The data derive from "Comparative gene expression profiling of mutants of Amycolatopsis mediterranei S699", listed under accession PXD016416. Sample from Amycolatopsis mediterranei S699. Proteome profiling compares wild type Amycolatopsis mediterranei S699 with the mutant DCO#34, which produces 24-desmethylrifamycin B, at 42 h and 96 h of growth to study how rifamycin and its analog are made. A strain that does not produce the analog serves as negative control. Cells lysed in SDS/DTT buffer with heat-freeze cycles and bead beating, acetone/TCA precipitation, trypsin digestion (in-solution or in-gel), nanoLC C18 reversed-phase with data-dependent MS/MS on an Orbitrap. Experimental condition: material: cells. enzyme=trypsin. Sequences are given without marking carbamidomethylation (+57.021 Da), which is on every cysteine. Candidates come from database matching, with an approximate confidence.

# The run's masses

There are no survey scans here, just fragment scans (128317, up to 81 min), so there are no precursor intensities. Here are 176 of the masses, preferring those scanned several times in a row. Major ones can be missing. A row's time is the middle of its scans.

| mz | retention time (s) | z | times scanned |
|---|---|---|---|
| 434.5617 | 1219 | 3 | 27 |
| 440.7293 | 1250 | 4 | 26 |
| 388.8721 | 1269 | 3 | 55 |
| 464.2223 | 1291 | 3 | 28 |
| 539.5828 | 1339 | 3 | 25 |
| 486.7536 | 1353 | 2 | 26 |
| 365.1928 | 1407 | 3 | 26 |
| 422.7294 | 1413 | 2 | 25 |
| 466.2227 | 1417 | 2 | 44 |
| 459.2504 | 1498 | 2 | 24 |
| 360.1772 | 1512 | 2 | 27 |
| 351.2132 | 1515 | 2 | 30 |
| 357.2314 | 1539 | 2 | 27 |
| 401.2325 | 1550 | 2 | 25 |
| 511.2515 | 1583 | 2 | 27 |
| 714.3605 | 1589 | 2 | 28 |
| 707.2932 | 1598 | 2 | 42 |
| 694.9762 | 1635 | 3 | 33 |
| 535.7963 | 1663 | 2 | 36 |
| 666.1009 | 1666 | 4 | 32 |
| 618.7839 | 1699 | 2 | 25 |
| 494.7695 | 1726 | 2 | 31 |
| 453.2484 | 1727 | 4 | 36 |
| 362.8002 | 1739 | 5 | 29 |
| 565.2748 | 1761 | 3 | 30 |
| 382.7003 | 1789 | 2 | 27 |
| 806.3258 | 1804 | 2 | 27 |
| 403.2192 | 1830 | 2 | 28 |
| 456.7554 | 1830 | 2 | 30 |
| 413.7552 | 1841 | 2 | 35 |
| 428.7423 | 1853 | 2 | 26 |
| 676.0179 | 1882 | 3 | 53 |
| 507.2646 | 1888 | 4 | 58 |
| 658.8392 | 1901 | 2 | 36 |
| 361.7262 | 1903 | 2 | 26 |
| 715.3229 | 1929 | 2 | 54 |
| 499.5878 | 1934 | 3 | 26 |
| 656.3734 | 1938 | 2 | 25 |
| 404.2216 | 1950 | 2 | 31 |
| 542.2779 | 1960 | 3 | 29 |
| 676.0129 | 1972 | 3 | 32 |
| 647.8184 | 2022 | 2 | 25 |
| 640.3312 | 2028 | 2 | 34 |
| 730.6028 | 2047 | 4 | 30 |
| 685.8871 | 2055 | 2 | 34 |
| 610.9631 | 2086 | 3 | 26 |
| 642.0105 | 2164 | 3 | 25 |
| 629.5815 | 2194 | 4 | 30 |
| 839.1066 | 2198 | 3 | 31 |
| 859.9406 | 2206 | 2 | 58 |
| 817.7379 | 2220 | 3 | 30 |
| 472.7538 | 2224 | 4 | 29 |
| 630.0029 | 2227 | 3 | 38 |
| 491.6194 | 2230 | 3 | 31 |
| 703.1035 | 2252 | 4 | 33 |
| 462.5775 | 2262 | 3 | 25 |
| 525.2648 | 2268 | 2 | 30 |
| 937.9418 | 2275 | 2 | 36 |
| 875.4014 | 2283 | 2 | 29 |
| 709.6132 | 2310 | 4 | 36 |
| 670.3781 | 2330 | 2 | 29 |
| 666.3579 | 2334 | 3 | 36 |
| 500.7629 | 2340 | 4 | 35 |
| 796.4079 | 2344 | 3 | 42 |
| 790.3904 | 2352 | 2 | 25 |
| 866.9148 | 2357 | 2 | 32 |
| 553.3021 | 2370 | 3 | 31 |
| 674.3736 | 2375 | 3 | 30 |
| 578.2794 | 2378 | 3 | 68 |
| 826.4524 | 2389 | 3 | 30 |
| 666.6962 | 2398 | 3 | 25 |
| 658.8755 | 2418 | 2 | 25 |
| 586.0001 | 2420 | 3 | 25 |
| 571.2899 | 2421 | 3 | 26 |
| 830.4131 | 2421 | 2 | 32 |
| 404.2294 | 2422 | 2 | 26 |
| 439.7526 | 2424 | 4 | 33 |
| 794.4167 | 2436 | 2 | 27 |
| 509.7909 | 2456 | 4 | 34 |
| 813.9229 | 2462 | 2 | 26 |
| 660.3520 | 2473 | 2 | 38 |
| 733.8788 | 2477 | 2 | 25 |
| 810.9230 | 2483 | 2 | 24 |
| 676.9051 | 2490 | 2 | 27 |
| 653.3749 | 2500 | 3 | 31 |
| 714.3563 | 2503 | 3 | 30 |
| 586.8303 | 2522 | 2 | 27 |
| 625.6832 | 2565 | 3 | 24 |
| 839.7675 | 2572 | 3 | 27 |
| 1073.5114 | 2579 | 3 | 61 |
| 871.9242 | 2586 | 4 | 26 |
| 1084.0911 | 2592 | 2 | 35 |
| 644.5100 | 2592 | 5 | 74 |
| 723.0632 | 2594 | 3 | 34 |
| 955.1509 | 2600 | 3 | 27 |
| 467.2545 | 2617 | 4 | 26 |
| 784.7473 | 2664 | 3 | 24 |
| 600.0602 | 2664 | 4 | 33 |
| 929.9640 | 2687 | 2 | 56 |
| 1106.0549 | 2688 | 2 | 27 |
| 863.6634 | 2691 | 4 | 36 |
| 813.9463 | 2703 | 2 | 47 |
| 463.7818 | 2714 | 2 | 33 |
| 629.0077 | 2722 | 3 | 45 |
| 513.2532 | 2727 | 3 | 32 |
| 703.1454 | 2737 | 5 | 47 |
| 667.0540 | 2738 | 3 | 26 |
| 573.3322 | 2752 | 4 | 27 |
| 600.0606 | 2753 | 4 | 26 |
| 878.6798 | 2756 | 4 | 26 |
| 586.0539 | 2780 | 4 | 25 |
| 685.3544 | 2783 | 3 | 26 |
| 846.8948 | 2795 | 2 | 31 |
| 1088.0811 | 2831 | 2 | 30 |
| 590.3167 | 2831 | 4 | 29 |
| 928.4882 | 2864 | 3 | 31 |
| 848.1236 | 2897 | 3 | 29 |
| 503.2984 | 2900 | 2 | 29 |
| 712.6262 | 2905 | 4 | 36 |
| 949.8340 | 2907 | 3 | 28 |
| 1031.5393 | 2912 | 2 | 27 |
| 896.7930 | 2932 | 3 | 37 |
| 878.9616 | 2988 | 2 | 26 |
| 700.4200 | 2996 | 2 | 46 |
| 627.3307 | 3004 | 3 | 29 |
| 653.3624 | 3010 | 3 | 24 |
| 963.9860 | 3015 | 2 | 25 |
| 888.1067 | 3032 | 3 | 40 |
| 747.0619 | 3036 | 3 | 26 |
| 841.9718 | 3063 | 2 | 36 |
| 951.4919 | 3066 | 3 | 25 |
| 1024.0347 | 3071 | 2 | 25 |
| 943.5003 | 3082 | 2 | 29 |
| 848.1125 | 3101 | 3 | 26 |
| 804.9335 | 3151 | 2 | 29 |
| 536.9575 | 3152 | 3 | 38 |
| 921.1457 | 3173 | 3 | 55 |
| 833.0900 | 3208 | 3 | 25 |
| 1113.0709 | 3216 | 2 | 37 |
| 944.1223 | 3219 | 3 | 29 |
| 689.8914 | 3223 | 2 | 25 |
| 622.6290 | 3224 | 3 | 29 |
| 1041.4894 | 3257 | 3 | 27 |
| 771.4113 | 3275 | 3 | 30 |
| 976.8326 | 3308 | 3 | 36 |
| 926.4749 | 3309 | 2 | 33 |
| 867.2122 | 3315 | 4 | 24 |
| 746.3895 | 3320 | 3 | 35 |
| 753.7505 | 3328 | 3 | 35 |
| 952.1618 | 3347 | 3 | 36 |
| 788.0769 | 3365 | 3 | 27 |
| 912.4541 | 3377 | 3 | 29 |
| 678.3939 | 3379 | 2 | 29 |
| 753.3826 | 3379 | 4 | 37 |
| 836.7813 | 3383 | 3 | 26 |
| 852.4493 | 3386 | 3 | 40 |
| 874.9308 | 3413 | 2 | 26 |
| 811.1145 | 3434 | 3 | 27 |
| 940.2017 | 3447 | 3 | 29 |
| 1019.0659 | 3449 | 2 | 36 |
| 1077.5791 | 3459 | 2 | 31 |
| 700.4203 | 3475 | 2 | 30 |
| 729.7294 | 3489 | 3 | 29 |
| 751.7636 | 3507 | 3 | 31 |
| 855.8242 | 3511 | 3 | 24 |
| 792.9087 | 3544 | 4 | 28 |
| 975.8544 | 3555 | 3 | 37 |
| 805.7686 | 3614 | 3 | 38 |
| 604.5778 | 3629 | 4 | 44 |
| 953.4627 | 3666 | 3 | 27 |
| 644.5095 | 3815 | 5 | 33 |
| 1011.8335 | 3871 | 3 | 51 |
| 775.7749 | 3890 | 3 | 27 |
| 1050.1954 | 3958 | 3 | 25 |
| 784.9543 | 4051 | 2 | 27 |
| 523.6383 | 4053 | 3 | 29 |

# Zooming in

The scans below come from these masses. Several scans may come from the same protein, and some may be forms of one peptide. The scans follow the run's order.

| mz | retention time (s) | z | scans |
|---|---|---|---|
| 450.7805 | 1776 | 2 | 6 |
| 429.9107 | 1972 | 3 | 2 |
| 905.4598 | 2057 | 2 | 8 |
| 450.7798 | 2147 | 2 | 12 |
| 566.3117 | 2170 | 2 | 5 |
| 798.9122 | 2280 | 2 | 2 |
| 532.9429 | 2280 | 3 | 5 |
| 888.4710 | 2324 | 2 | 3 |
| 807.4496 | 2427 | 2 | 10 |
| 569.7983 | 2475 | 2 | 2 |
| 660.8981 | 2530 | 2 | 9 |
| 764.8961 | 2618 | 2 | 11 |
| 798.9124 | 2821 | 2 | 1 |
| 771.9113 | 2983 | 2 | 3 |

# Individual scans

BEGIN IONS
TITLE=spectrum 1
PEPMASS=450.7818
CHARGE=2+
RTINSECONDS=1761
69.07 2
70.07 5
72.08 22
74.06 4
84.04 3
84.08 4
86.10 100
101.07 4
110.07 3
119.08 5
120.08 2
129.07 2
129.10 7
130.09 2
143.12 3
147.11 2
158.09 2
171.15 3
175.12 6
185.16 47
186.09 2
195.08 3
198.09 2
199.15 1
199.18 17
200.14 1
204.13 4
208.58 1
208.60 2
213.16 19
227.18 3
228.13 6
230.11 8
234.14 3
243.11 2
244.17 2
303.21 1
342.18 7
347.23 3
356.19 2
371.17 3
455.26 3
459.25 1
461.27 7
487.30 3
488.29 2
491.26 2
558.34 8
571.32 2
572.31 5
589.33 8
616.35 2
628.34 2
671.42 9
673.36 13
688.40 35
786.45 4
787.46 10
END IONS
Assignments: y1 = 147.11, y2 = 234.14, y3 = 347.23, y4 = 461.27, y5 = 589.33, y6 = 688.40, y7 = 787.46, b2 = 213.16, y1-H2O = 129.10, y1-NH3 = 130.09, y5-H2O = 571.32, y5-NH3 = 572.31, a2 = 185.16, int VV-CO = 171.15, int VV = 199.15, int VQ-CO = 200.14, int VQ = 228.13, int QN = 243.11, int VQN = 342.18, int QNL = 356.19, int VQNL = 455.26, imm(V) = 72.08, imm(Q-NH3) = 84.04, imm(K-NH3) = 84.08, imm(L/I) = 86.10, imm(Q) = 101.07
ID: IVVQNLSK
Estimated confidence: confident
Source protein: ABC transport system ATP-binding protein (RAM_40830, A0A9R0UDB1)

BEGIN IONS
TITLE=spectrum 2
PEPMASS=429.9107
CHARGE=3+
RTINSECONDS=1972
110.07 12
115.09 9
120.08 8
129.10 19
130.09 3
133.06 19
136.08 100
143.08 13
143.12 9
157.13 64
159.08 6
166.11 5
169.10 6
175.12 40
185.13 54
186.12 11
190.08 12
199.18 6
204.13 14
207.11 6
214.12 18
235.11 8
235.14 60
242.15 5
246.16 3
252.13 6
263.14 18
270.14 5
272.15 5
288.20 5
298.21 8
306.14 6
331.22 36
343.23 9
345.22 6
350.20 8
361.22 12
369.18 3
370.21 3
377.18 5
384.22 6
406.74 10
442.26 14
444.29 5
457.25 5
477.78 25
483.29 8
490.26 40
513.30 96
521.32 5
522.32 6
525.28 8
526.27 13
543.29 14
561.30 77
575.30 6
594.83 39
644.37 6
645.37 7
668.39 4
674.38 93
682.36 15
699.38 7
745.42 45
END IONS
Assignments: y1 = 175.12, y2 = 331.22, y2++ = 166.11, y4 = 543.29, y4++ = 272.15, y6 = 699.38, y6++ = 350.20, y7++ = 406.74, y8++ = 442.26, y9++ = 477.78, y10++ = 513.30, y11++ = 594.83, b2 = 263.14, b8 = 745.42, y4-H2O = 525.28, y4-NH3 = 526.27, y6-NH3 = 682.36, a2 = 235.14, int AA-CO = 115.09, int AA = 143.08, int AI-CO = 157.13, int AI = 185.13, int YA-CO = 207.11, int AAA = 214.12, int YA = 235.11, int AIG = 242.15, int YAA = 306.14, int YAAA = 377.18, imm(Y) = 136.08
ID: VYAAAIGVPDRR
Estimated confidence: confident
Source protein: ABC transport system ATP-binding protein (RAM_40830, A0A9R0UDB1)

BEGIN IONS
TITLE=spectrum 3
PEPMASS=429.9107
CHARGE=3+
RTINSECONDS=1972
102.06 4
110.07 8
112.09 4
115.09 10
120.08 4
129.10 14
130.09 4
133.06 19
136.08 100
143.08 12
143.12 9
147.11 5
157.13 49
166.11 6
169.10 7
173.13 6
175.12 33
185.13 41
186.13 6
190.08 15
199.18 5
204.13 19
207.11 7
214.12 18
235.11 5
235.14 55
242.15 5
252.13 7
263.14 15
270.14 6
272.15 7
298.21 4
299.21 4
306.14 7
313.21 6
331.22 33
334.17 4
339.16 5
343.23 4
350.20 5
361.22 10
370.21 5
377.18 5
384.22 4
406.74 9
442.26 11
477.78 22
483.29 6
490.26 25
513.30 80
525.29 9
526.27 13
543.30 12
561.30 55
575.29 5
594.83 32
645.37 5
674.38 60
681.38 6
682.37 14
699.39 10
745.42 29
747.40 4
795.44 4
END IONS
Same precursor as scan 2 and at about the same time. The peaks in common include that scan's y4++, y6, y6++, y7++, y8++, y9++, y10++ and y11++.
Assignments: y1 = 175.12, y2 = 331.22, y2++ = 166.11, y4 = 543.30, y4++ = 272.15, y6 = 699.39, y6++ = 350.20, y7++ = 406.74, y8++ = 442.26, y9++ = 477.78, y10++ = 513.30, y11++ = 594.83, b2 = 263.14, b3 = 334.17, b8 = 745.42, y2-H2O = 313.21, y4-H2O = 525.29, y4-NH3 = 526.27, y6-H2O = 681.38, y6-NH3 = 682.37, y7-NH3 = 795.44, a2 = 235.14, int AA-CO = 115.09, int AA = 143.08, int AI-CO = 157.13, int AI = 185.13, int YA-CO = 207.11, int AAA = 214.12, int YA = 235.11, int AIG = 242.15, int YAA = 306.14, int YAAA = 377.18, imm(R-NH3) = 112.09, imm(Y) = 136.08
ID: VYAAAIGVPDRR
Estimated confidence: confident
Source protein: ABC transport system ATP-binding protein (RAM_40830, A0A9R0UDB1)

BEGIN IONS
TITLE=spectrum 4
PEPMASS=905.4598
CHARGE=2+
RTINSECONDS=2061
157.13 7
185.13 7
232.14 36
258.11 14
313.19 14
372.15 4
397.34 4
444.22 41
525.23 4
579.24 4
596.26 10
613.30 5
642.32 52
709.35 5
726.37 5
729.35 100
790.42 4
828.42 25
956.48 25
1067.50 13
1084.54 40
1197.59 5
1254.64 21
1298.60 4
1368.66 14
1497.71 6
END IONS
Assignments: y2 = 232.14, y4 = 444.22, y6 = 642.32, y7 = 729.35, y8 = 828.42, y9 = 956.48, y10 = 1084.54, y12 = 1254.64, y14 = 1497.71, b2 = 185.13, b3 = 313.19, b6 = 613.30, b7 = 726.37, y10-NH3 = 1067.50, b7-NH3 = 709.35, a2 = 157.13, int QE = 258.11, int QEN = 372.15
ID: ALQENGIQQVSPTPDGR
Estimated confidence: confident
Source protein: ABC transport system ATP-binding protein (RAM_40830, A0A9R0UDB1)

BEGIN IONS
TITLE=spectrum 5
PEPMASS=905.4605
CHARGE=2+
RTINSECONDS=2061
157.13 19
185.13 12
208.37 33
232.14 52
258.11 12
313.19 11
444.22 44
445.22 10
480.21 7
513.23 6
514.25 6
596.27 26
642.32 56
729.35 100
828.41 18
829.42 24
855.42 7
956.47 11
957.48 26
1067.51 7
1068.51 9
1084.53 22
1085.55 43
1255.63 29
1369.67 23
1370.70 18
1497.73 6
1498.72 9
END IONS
The same precursor as scan 4 and at about the same time. Shared peaks include that scan's y2, y4, y6, y7, y8, y9, y10 and y14.
Assignments: y2 = 232.14, y4 = 444.22, y6 = 642.32, y7 = 729.35, y8 = 828.41, y9 = 956.47, y10 = 1084.53, y14 = 1497.73, b2 = 185.13, b3 = 313.19, y10-NH3 = 1067.51, b6-NH3 = 596.27, a2 = 157.13, int QE = 258.11, y10-NH3 M+1 = 1068.51, y14 M+1 = 1498.72
ID: ALQENGIQQVSPTPDGR
Estimated confidence: confident
Source protein: ABC transport system ATP-binding protein (RAM_40830, A0A9R0UDB1)

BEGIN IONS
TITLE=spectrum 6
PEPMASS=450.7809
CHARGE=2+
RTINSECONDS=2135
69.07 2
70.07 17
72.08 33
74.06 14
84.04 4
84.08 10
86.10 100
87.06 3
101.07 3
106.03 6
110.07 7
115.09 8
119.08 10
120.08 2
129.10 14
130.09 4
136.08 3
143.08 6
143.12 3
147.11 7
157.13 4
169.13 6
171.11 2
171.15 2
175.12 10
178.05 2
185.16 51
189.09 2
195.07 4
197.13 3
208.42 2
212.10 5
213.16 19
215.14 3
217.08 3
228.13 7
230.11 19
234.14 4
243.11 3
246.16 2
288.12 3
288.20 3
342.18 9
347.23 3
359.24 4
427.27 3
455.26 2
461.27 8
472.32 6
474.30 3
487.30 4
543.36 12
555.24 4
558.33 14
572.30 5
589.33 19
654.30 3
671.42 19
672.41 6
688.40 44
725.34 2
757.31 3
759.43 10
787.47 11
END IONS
Same precursor as scan 1, but 6 min later. Recurring here: scan 1's b2, y1, y2, y3, y4, y5, y6 and y7.
Assignments: y1 = 147.11, y2 = 234.14, y3 = 347.23, y4 = 461.27, y5 = 589.33, y6 = 688.40, y7 = 787.47, b2 = 213.16, y1-H2O = 129.10, y1-NH3 = 130.09, y5-NH3 = 572.30, a2 = 185.16, int VQ = 228.13, int QN = 243.11, int VQN = 342.18, int VQNL = 455.26, imm(V) = 72.08, imm(Q-NH3) = 84.04, imm(K-NH3) = 84.08, imm(L/I) = 86.10, imm(N) = 87.06, imm(Q) = 101.07
ID: IVVQNLSK
Estimated confidence: confident
Source protein: ABC transport system ATP-binding protein (RAM_40830, A0A9R0UDB1)

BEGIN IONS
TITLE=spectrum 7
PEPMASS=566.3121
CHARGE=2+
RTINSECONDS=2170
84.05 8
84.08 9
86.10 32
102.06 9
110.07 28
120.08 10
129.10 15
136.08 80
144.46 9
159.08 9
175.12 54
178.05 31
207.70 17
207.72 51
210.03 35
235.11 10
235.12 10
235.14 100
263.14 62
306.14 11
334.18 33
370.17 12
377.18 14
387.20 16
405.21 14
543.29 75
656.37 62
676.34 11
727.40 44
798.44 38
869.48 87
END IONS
Relative to scan 2, the neutral mass is about 156.10 Da lighter. Shared peaks include scan 2's b2 and y1. Moved by the same mass: scan 2's y4 to 387.20 (y3 here), y6 to 543.29 (y5 here).
Assignments: y1 = 175.12, y3 = 387.20, y5 = 543.29, y6 = 656.37, y7 = 727.40, y8 = 798.44, y9 = 869.48, b2 = 263.14, b3 = 334.18, b4 = 405.21, y3-NH3 = 370.17, a2 = 235.14, int YA = 235.11, int YAA = 306.14, int YAAA = 377.18, imm(L/I) = 86.10, imm(Y) = 136.08
ID: VYAAAIGVPDR
Estimated confidence: confident
Source protein: ABC transport system ATP-binding protein (RAM_40830, A0A9R0UDB1)

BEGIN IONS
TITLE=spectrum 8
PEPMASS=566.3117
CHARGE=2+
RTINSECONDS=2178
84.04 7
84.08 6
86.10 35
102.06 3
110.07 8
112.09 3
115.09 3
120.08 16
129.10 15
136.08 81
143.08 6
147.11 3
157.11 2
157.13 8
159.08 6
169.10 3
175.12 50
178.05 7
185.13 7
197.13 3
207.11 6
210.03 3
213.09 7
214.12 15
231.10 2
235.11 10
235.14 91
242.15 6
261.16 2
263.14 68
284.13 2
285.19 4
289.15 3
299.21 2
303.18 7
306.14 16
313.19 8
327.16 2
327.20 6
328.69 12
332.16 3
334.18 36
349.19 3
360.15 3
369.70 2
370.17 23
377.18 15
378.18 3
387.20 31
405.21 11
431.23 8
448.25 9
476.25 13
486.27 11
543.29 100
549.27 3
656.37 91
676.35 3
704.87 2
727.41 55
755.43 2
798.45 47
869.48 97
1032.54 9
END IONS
Same precursor as scan 7 and at about the same time. Recurring here: that scan's b4, y1, y3, y5, y6, y7, y8 and y9.
Assignments: y1 = 175.12, y3 = 387.20, y4 = 486.27, y5 = 543.29, y6 = 656.37, y6++ = 328.69, y7 = 727.41, y8 = 798.45, y9 = 869.48, y10 = 1032.54, b2 = 263.14, b3 = 334.18, b4 = 405.21, b5 = 476.25, y1-H2O = 157.11, y3-NH3 = 370.17, a2 = 235.14, a5 = 448.25, int AA-CO = 115.09, int AA = 143.08, int AI-CO = 157.13, int AI = 185.13, int VP = 197.13, int YA-CO = 207.11, int PD = 213.09, int AAA = 214.12, int YA = 235.11, int AIG = 242.15, int YAA = 306.14, int AAIG = 313.19, int AAAI = 327.20, imm(L/I) = 86.10, imm(R-NH3) = 112.09, imm(Y) = 136.08
ID: VYAAAIGVPDR
Estimated confidence: confident
Source protein: ABC transport system ATP-binding protein (RAM_40830, A0A9R0UDB1)

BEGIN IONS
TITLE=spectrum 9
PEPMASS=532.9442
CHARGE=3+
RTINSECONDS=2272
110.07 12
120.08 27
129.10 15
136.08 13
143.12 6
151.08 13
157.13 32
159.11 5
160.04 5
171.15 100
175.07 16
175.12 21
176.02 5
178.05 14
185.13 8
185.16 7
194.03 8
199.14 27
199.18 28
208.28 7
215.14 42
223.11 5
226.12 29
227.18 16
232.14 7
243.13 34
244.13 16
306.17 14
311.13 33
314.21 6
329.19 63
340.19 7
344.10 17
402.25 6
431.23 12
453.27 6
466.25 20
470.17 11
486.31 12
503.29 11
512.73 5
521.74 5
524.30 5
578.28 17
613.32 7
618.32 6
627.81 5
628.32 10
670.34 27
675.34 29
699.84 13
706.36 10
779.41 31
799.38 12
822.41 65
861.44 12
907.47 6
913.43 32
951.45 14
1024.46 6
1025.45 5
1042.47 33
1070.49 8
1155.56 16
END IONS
Assignments: y1 = 175.12, y2 = 232.14, y3 = 329.19, y4 = 466.25, y5 = 613.32, y6 = 670.34, y7 = 799.38, y8 = 913.43, y9 = 1042.47, y9++ = 521.74, y10 = 1155.56, y10++ = 578.28, y11++ = 627.81, y13++ = 699.84, b2 = 199.14, y9-H2O = 1024.46, y9-NH3 = 1025.45, y9-H2O++ = 512.73, a2 = 171.15, int VGS-H2O = 226.12, int VGS = 244.13, imm(H) = 110.07, imm(F) = 120.08
ID: VVGSVLENEGFHPGR
Estimated confidence: confident
Source protein: ABC transport system ATP-binding protein (RAM_40830, A0A9R0UDB1)
Looks chimeric with: LEFGDNTLR (2+), giving b2 = 243.13, y4 = 503.29, y5 = 618.32, y6 = 675.34, y7 = 822.41, y8 = 951.45

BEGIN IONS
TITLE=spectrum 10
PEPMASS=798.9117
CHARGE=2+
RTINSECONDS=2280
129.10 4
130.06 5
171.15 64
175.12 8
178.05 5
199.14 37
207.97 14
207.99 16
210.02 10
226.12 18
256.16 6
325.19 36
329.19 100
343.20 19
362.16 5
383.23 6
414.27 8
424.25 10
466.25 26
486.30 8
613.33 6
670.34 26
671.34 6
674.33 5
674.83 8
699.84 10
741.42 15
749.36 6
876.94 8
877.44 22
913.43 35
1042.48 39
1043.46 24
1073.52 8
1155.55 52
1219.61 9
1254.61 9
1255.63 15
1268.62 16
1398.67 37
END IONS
Same neutral mass as scan 9, at another charge and at about the same time. Shared peaks include that scan's y3, y4, y5, y6, y8, y9, y10 and y13++.
Assignments: y1 = 175.12, y3 = 329.19, y4 = 466.25, y5 = 613.33, y6 = 670.34, y8 = 913.43, y9 = 1042.48, y10 = 1155.55, y11 = 1254.61, y12++ = 671.34, y13 = 1398.67, y13++ = 699.84, y14++ = 749.36, b2 = 199.14, b3 = 256.16, b4 = 343.20, b12 = 1268.62, b4-H2O = 325.19, b5-H2O = 424.25, b13-H2O++ = 674.33, b13-NH3++ = 674.83, a2 = 171.15
ID: VVGSVLENEGFHPGR
Estimated confidence: confident
Source protein: ABC transport system ATP-binding protein (RAM_40830, A0A9R0UDB1)

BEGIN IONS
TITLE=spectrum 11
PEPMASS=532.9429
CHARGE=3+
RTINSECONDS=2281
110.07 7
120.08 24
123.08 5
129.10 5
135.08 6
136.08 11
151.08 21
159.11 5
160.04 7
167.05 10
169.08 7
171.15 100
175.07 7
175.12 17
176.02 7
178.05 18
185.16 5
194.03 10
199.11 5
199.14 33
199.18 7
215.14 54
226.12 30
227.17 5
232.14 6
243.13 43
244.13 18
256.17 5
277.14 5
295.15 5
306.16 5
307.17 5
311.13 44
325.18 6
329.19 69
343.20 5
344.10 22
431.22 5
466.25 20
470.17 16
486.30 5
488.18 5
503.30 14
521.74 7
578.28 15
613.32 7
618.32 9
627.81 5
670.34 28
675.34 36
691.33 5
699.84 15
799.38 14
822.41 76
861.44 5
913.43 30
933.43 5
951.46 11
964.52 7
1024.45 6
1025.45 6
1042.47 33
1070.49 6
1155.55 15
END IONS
Same neutral mass as scan 10, at another charge and at about the same time. Recurring here: scan 10's y3, y4, y5, y6, y8, y9, y10 and y13++.
Assignments: y1 = 175.12, y2 = 232.14, y3 = 329.19, y4 = 466.25, y5 = 613.32, y6 = 670.34, y7 = 799.38, y8 = 913.43, y9 = 1042.47, y9++ = 521.74, y10 = 1155.55, y10++ = 578.28, y11++ = 627.81, y13++ = 699.84, b2 = 199.14, b3 = 256.17, b4 = 343.20, y9-H2O = 1024.45, y13-NH3++ = 691.33, b4-H2O = 325.18, a2 = 171.15, int VGS-H2O = 226.12, int VGS = 244.13, imm(H) = 110.07, imm(F) = 120.08, y9-H2O M+1 = 1025.45
ID: VVGSVLENEGFHPGR
Estimated confidence: confident
Source protein: ABC transport system ATP-binding protein (RAM_40830, A0A9R0UDB1)
Looks chimeric with: LEFGDNTLR (2+), giving b2 = 243.13, y5 = 618.32, y6 = 675.34, y7 = 822.41, y8 = 951.46

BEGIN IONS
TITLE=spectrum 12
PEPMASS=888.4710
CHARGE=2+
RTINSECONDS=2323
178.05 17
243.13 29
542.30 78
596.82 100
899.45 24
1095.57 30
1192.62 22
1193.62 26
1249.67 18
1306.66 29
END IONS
Assignments: y5 = 542.30, y8 = 899.45, y10 = 1095.57, y11 = 1192.62, y11++ = 596.82, y12 = 1249.67, y13 = 1306.66, b2 = 243.13, y11 M+1 = 1193.62
ID: ELVGAGGPPVEEVPAAQR
Estimated confidence: fairly confident
Source protein: Cytochrome C assembly membrane protein (RAM_02560, A0A9R0NQY5)

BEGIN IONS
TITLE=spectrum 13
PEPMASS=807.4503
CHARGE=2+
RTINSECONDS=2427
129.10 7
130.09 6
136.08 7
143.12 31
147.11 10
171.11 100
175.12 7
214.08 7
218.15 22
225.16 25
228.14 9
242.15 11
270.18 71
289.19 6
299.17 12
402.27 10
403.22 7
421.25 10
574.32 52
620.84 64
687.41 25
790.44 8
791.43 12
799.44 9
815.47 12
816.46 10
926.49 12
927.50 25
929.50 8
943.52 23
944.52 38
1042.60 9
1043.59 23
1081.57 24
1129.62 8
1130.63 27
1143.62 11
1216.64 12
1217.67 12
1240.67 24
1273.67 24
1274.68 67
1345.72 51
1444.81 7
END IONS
Assignments: y1 = 147.11, y2 = 218.15, y3 = 289.19, y4 = 402.27, y6 = 574.32, y7 = 687.41, y8 = 815.47, y9 = 943.52, y10 = 1042.60, y11 = 1129.62, y12 = 1216.64, y13 = 1273.67, b2 = 171.11, b3 = 270.18, b9 = 799.44, b10 = 927.50, y1-H2O = 129.10, y1-NH3 = 130.09, y9-NH3 = 926.49, a2 = 143.12, int VQ = 228.14, int QI = 242.15, int QIG = 299.17
ID: VAVAGSSVQQIGDLAAK
Estimated confidence: confident
Source protein: ABC transport system ATP-binding protein (RAM_40830, A0A9R0UDB1)

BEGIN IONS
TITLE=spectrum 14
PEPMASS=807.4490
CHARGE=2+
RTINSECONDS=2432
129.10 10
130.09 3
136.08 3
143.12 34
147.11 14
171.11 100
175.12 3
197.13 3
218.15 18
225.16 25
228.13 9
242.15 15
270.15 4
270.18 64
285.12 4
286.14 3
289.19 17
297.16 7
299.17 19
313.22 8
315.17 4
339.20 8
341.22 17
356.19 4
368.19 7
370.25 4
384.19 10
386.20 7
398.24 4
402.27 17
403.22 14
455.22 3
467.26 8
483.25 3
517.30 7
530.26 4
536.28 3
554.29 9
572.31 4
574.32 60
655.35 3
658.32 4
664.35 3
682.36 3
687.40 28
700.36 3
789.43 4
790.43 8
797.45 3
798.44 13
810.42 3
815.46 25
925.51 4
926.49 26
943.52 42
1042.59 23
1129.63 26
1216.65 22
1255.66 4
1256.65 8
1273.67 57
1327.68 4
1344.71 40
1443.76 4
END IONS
The same precursor as scan 13 and at about the same time. Recurring here: scan 13's y6, y7, y8, y9, y10, y11, y12 and y13.
Assignments: y1 = 147.11, y2 = 218.15, y3 = 289.19, y4 = 402.27, y5 = 517.30, y6 = 574.32, y7 = 687.40, y8 = 815.46, y9 = 943.52, y10 = 1042.59, y11 = 1129.63, y12 = 1216.65, y13 = 1273.67, y14 = 1344.71, y15 = 1443.76, b2 = 171.11, b3 = 270.18, b4 = 341.22, b5 = 398.24, b7 = 572.31, y1-H2O = 129.10, y1-NH3 = 130.09, y8-H2O = 797.45, y9-H2O = 925.51, y9-NH3 = 926.49, y13-H2O = 1255.66, y13-NH3 = 1256.65, y14-NH3 = 1327.68, y14-NH3++ = 664.35, b6-H2O = 467.26, b7-H2O = 554.29, a2 = 143.12, a4 = 313.22, a5 = 370.25, prec-H2O++ = 798.44, int VQ = 228.13, int QI = 242.15, int IGD = 286.14, int SVQ-H2O = 297.16, int QIG = 299.17, int SVQ = 315.17, int VQQ = 356.19
ID: VAVAGSSVQQIGDLAAK
Estimated confidence: confident
Source protein: ABC transport system ATP-binding protein (RAM_40830, A0A9R0UDB1)

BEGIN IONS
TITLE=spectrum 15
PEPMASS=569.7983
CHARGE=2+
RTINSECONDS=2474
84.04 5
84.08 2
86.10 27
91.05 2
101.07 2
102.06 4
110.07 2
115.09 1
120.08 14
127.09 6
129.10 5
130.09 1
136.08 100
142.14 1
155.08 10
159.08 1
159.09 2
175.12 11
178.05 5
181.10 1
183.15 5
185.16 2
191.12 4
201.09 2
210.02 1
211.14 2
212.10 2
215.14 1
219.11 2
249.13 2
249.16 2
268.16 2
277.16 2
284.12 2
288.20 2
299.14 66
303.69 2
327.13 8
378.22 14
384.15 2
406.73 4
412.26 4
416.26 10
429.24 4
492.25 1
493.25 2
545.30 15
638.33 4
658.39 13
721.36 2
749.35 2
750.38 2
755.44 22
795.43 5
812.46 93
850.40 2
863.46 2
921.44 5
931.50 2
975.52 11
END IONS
Assignments: y1 = 175.12, y2 = 288.20, y3 = 416.26, y4 = 545.30, y5 = 658.39, y6 = 755.44, y6++ = 378.22, y7 = 812.46, y7++ = 406.73, y8 = 975.52, b2 = 327.13, b3 = 384.15, y7-NH3 = 795.43, a2 = 299.14, int GP-CO = 127.09, int GP = 155.08, int PL-CO = 183.15, int PL = 211.14, int GPL = 268.16, imm(E-H2O) = 84.04, imm(L/I) = 86.10, imm(Q) = 101.07, imm(E) = 102.06, imm(Y) = 136.08
ID: YYGPLEQLR
Estimated confidence: confident
Source protein: ABC transport system ATP-binding protein (RAM_40830, A0A9R0UDB1)

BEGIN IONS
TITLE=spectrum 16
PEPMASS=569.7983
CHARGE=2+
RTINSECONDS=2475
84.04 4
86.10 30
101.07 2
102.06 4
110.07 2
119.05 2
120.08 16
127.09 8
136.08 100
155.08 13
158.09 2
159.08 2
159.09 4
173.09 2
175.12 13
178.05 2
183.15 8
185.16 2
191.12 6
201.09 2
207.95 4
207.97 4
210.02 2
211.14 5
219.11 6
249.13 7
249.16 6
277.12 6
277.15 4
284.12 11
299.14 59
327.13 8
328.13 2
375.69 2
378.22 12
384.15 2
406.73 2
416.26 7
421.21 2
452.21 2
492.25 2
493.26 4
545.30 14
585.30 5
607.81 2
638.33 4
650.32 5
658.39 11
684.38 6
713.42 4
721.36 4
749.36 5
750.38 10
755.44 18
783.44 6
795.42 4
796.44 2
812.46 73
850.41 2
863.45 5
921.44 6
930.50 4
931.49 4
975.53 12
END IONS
Same precursor as scan 15 and at about the same time. Shared peaks include that scan's y3, y4, y5, y6, y6++, y7, y7++ and y8.
Assignments: y1 = 175.12, y3 = 416.26, y4 = 545.30, y5 = 658.39, y6 = 755.44, y6++ = 378.22, y7 = 812.46, y7++ = 406.73, y8 = 975.53, b2 = 327.13, b3 = 384.15, y1-NH3 = 158.09, a2 = 299.14, int GP-CO = 127.09, int GP = 155.08, int PL-CO = 183.15, int PL = 211.14, imm(E-H2O) = 84.04, imm(L/I) = 86.10, imm(Q) = 101.07, imm(E) = 102.06, imm(Y) = 136.08
ID: YYGPLEQLR
Estimated confidence: confident
Source protein: ABC transport system ATP-binding protein (RAM_40830, A0A9R0UDB1)

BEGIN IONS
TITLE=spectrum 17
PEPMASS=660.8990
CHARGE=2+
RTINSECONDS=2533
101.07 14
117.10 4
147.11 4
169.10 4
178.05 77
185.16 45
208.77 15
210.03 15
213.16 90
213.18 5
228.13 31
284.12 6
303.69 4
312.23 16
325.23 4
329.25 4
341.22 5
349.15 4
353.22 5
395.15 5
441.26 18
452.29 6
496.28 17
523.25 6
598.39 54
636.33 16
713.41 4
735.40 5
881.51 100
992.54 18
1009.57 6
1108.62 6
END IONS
Assignments: y1 = 147.11, y6 = 598.39, y7 = 713.41, y9 = 881.51, y9++ = 441.26, y10 = 1009.57, y11 = 1108.62, b2 = 213.16, b3 = 312.23, y10-NH3 = 992.54, y10-H2O++ = 496.28, a2 = 185.16, int PA = 169.10, int VQ = 228.13, int PAD = 284.12, int LVQ = 341.22, int PAAL = 353.22, int PAALV = 452.29, int PADPAA = 523.25, imm(Q) = 101.07
ID: VLVQPADPAALVK
Estimated confidence: confident
Source protein: ABC transport system ATP-binding protein (RAM_40830, A0A9R0UDB1)

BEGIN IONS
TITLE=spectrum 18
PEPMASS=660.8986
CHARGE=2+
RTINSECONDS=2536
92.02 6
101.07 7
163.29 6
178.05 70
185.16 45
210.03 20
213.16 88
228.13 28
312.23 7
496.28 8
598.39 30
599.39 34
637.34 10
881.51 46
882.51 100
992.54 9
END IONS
The same precursor as scan 17 and at about the same time. Recurring here: scan 17's b2, b3, y6 and y9.
Assignments: y6 = 598.39, y9 = 881.51, b2 = 213.16, b3 = 312.23, y10-NH3 = 992.54, y10-H2O++ = 496.28, a2 = 185.16, int VQ = 228.13, imm(Q) = 101.07
ID: VLVQPADPAALVK
Estimated confidence: fairly confident
Source protein: ABC transport system ATP-binding protein (RAM_40830, A0A9R0UDB1)

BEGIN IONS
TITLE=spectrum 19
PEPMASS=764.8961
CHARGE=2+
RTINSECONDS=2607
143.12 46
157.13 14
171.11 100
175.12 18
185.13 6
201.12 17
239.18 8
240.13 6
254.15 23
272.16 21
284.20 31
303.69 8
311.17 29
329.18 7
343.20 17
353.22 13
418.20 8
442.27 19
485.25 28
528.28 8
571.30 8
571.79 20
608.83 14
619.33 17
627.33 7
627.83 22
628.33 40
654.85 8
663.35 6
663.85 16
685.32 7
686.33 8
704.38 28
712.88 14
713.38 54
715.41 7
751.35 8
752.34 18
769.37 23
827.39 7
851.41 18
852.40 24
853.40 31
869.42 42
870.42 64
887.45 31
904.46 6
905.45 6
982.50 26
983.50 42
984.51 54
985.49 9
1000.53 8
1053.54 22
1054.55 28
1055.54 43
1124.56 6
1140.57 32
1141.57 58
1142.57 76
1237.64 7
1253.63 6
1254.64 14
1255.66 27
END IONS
Assignments: nothing assigned
ID: no peptide assigned

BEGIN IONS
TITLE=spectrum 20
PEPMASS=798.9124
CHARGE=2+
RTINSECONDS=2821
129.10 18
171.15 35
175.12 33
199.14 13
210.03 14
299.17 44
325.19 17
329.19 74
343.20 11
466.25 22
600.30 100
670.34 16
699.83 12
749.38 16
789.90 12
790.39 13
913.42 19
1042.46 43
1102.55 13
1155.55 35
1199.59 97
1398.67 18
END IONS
The same neutral mass as scan 9, in a different charge state, but 9 min later. Shared peaks include that scan's y1, y3, y4, y6, y8, y9, y10 and y13++.
Assignments: y1 = 175.12, y3 = 329.19, y4 = 466.25, y6 = 670.34, y8 = 913.42, y9 = 1042.46, y10 = 1155.55, y13 = 1398.67, y13++ = 699.83, y14++ = 749.38, b2 = 199.14, b4 = 343.20, b4-H2O = 325.19, a2 = 171.15, prec-H2O++ = 789.90, prec-NH3++ = 790.39
ID: VVGSVLENEGFHPGR
Estimated confidence: confident
Source protein: ABC transport system ATP-binding protein (RAM_40830, A0A9R0UDB1)

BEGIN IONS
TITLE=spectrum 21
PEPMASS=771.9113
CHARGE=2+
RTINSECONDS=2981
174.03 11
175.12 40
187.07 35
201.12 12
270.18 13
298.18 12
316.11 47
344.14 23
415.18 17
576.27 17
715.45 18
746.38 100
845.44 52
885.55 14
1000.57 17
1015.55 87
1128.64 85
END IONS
Assignments: y1 = 175.12, y6 = 576.27, y8 = 746.38, y9 = 845.44, y11 = 1015.55, y12 = 1128.64, b2 = 187.07, b3 = 316.11, b4 = 415.18, int VLG = 270.18, int DEV = 344.14
ID: ADEVLGLVGLGSAADR
Estimated confidence: confident
Source protein: ABC transport system ATP-binding protein (RAM_40830, A0A9R0UDB1)

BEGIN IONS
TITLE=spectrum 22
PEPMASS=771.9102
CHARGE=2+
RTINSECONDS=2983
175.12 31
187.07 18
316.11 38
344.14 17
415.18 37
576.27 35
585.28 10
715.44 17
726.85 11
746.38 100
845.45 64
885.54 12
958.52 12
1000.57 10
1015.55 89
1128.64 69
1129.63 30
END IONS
The same precursor as scan 21 and at about the same time. The peaks in common include scan 21's b3, b4, y1, y6, y8, y9, y11 and y12.
Assignments: y1 = 175.12, y6 = 576.27, y8 = 746.38, y9 = 845.45, y10 = 958.52, y11 = 1015.55, y12 = 1128.64, b2 = 187.07, b3 = 316.11, b4 = 415.18, int DEV = 344.14
ID: ADEVLGLVGLGSAADR
Estimated confidence: confident
Source protein: ABC transport system ATP-binding protein (RAM_40830, A0A9R0UDB1)

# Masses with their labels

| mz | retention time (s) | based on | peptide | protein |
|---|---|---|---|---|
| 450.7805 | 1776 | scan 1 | IVVQNLSK | ABC transport system ATP-binding protein (A0A9R0UDB1) |
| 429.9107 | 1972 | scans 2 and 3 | VYAAAIGVPDRR | ABC transport system ATP-binding protein (A0A9R0UDB1) |
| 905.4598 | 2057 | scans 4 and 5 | ALQENGIQQVSPTPDGR | ABC transport system ATP-binding protein (A0A9R0UDB1) |
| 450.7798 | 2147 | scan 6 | IVVQNLSK | ABC transport system ATP-binding protein (A0A9R0UDB1) |
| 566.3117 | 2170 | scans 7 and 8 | VYAAAIGVPDR | ABC transport system ATP-binding protein (A0A9R0UDB1) |
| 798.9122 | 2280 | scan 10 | VVGSVLENEGFHPGR | ABC transport system ATP-binding protein (A0A9R0UDB1) |
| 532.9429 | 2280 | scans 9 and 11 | VVGSVLENEGFHPGR | ABC transport system ATP-binding protein (A0A9R0UDB1) |
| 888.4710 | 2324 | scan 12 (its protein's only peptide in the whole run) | ELVGAGGPPVEEVPAAQR | Cytochrome C assembly membrane protein (A0A9R0NQY5) (rests on one peptide) |
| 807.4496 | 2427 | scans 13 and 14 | VAVAGSSVQQIGDLAAK | ABC transport system ATP-binding protein (A0A9R0UDB1) |
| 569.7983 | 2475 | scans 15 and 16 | YYGPLEQLR | ABC transport system ATP-binding protein (A0A9R0UDB1) |
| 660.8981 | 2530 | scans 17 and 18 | VLVQPADPAALVK | ABC transport system ATP-binding protein (A0A9R0UDB1) |
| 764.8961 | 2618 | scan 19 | unlabelled | - |
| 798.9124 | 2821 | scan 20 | VVGSVLENEGFHPGR | ABC transport system ATP-binding protein (A0A9R0UDB1) |
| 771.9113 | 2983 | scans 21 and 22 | ADEVLGLVGLGSAADR | ABC transport system ATP-binding protein (A0A9R0UDB1) |

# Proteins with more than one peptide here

- Scans 1, 2, 3, 4, 5, 6, 7, 8, 9, 10, 11, 13, 14, 15, 16, 17, 18, 20, 21 and 22: 9 peptides of ABC transport system ATP-binding protein (RAM_40830, A0A9R0UDB1). These scans cover residues 8-15, 80-94, 102-129, 214-222 and 229-275 of its 351 residues.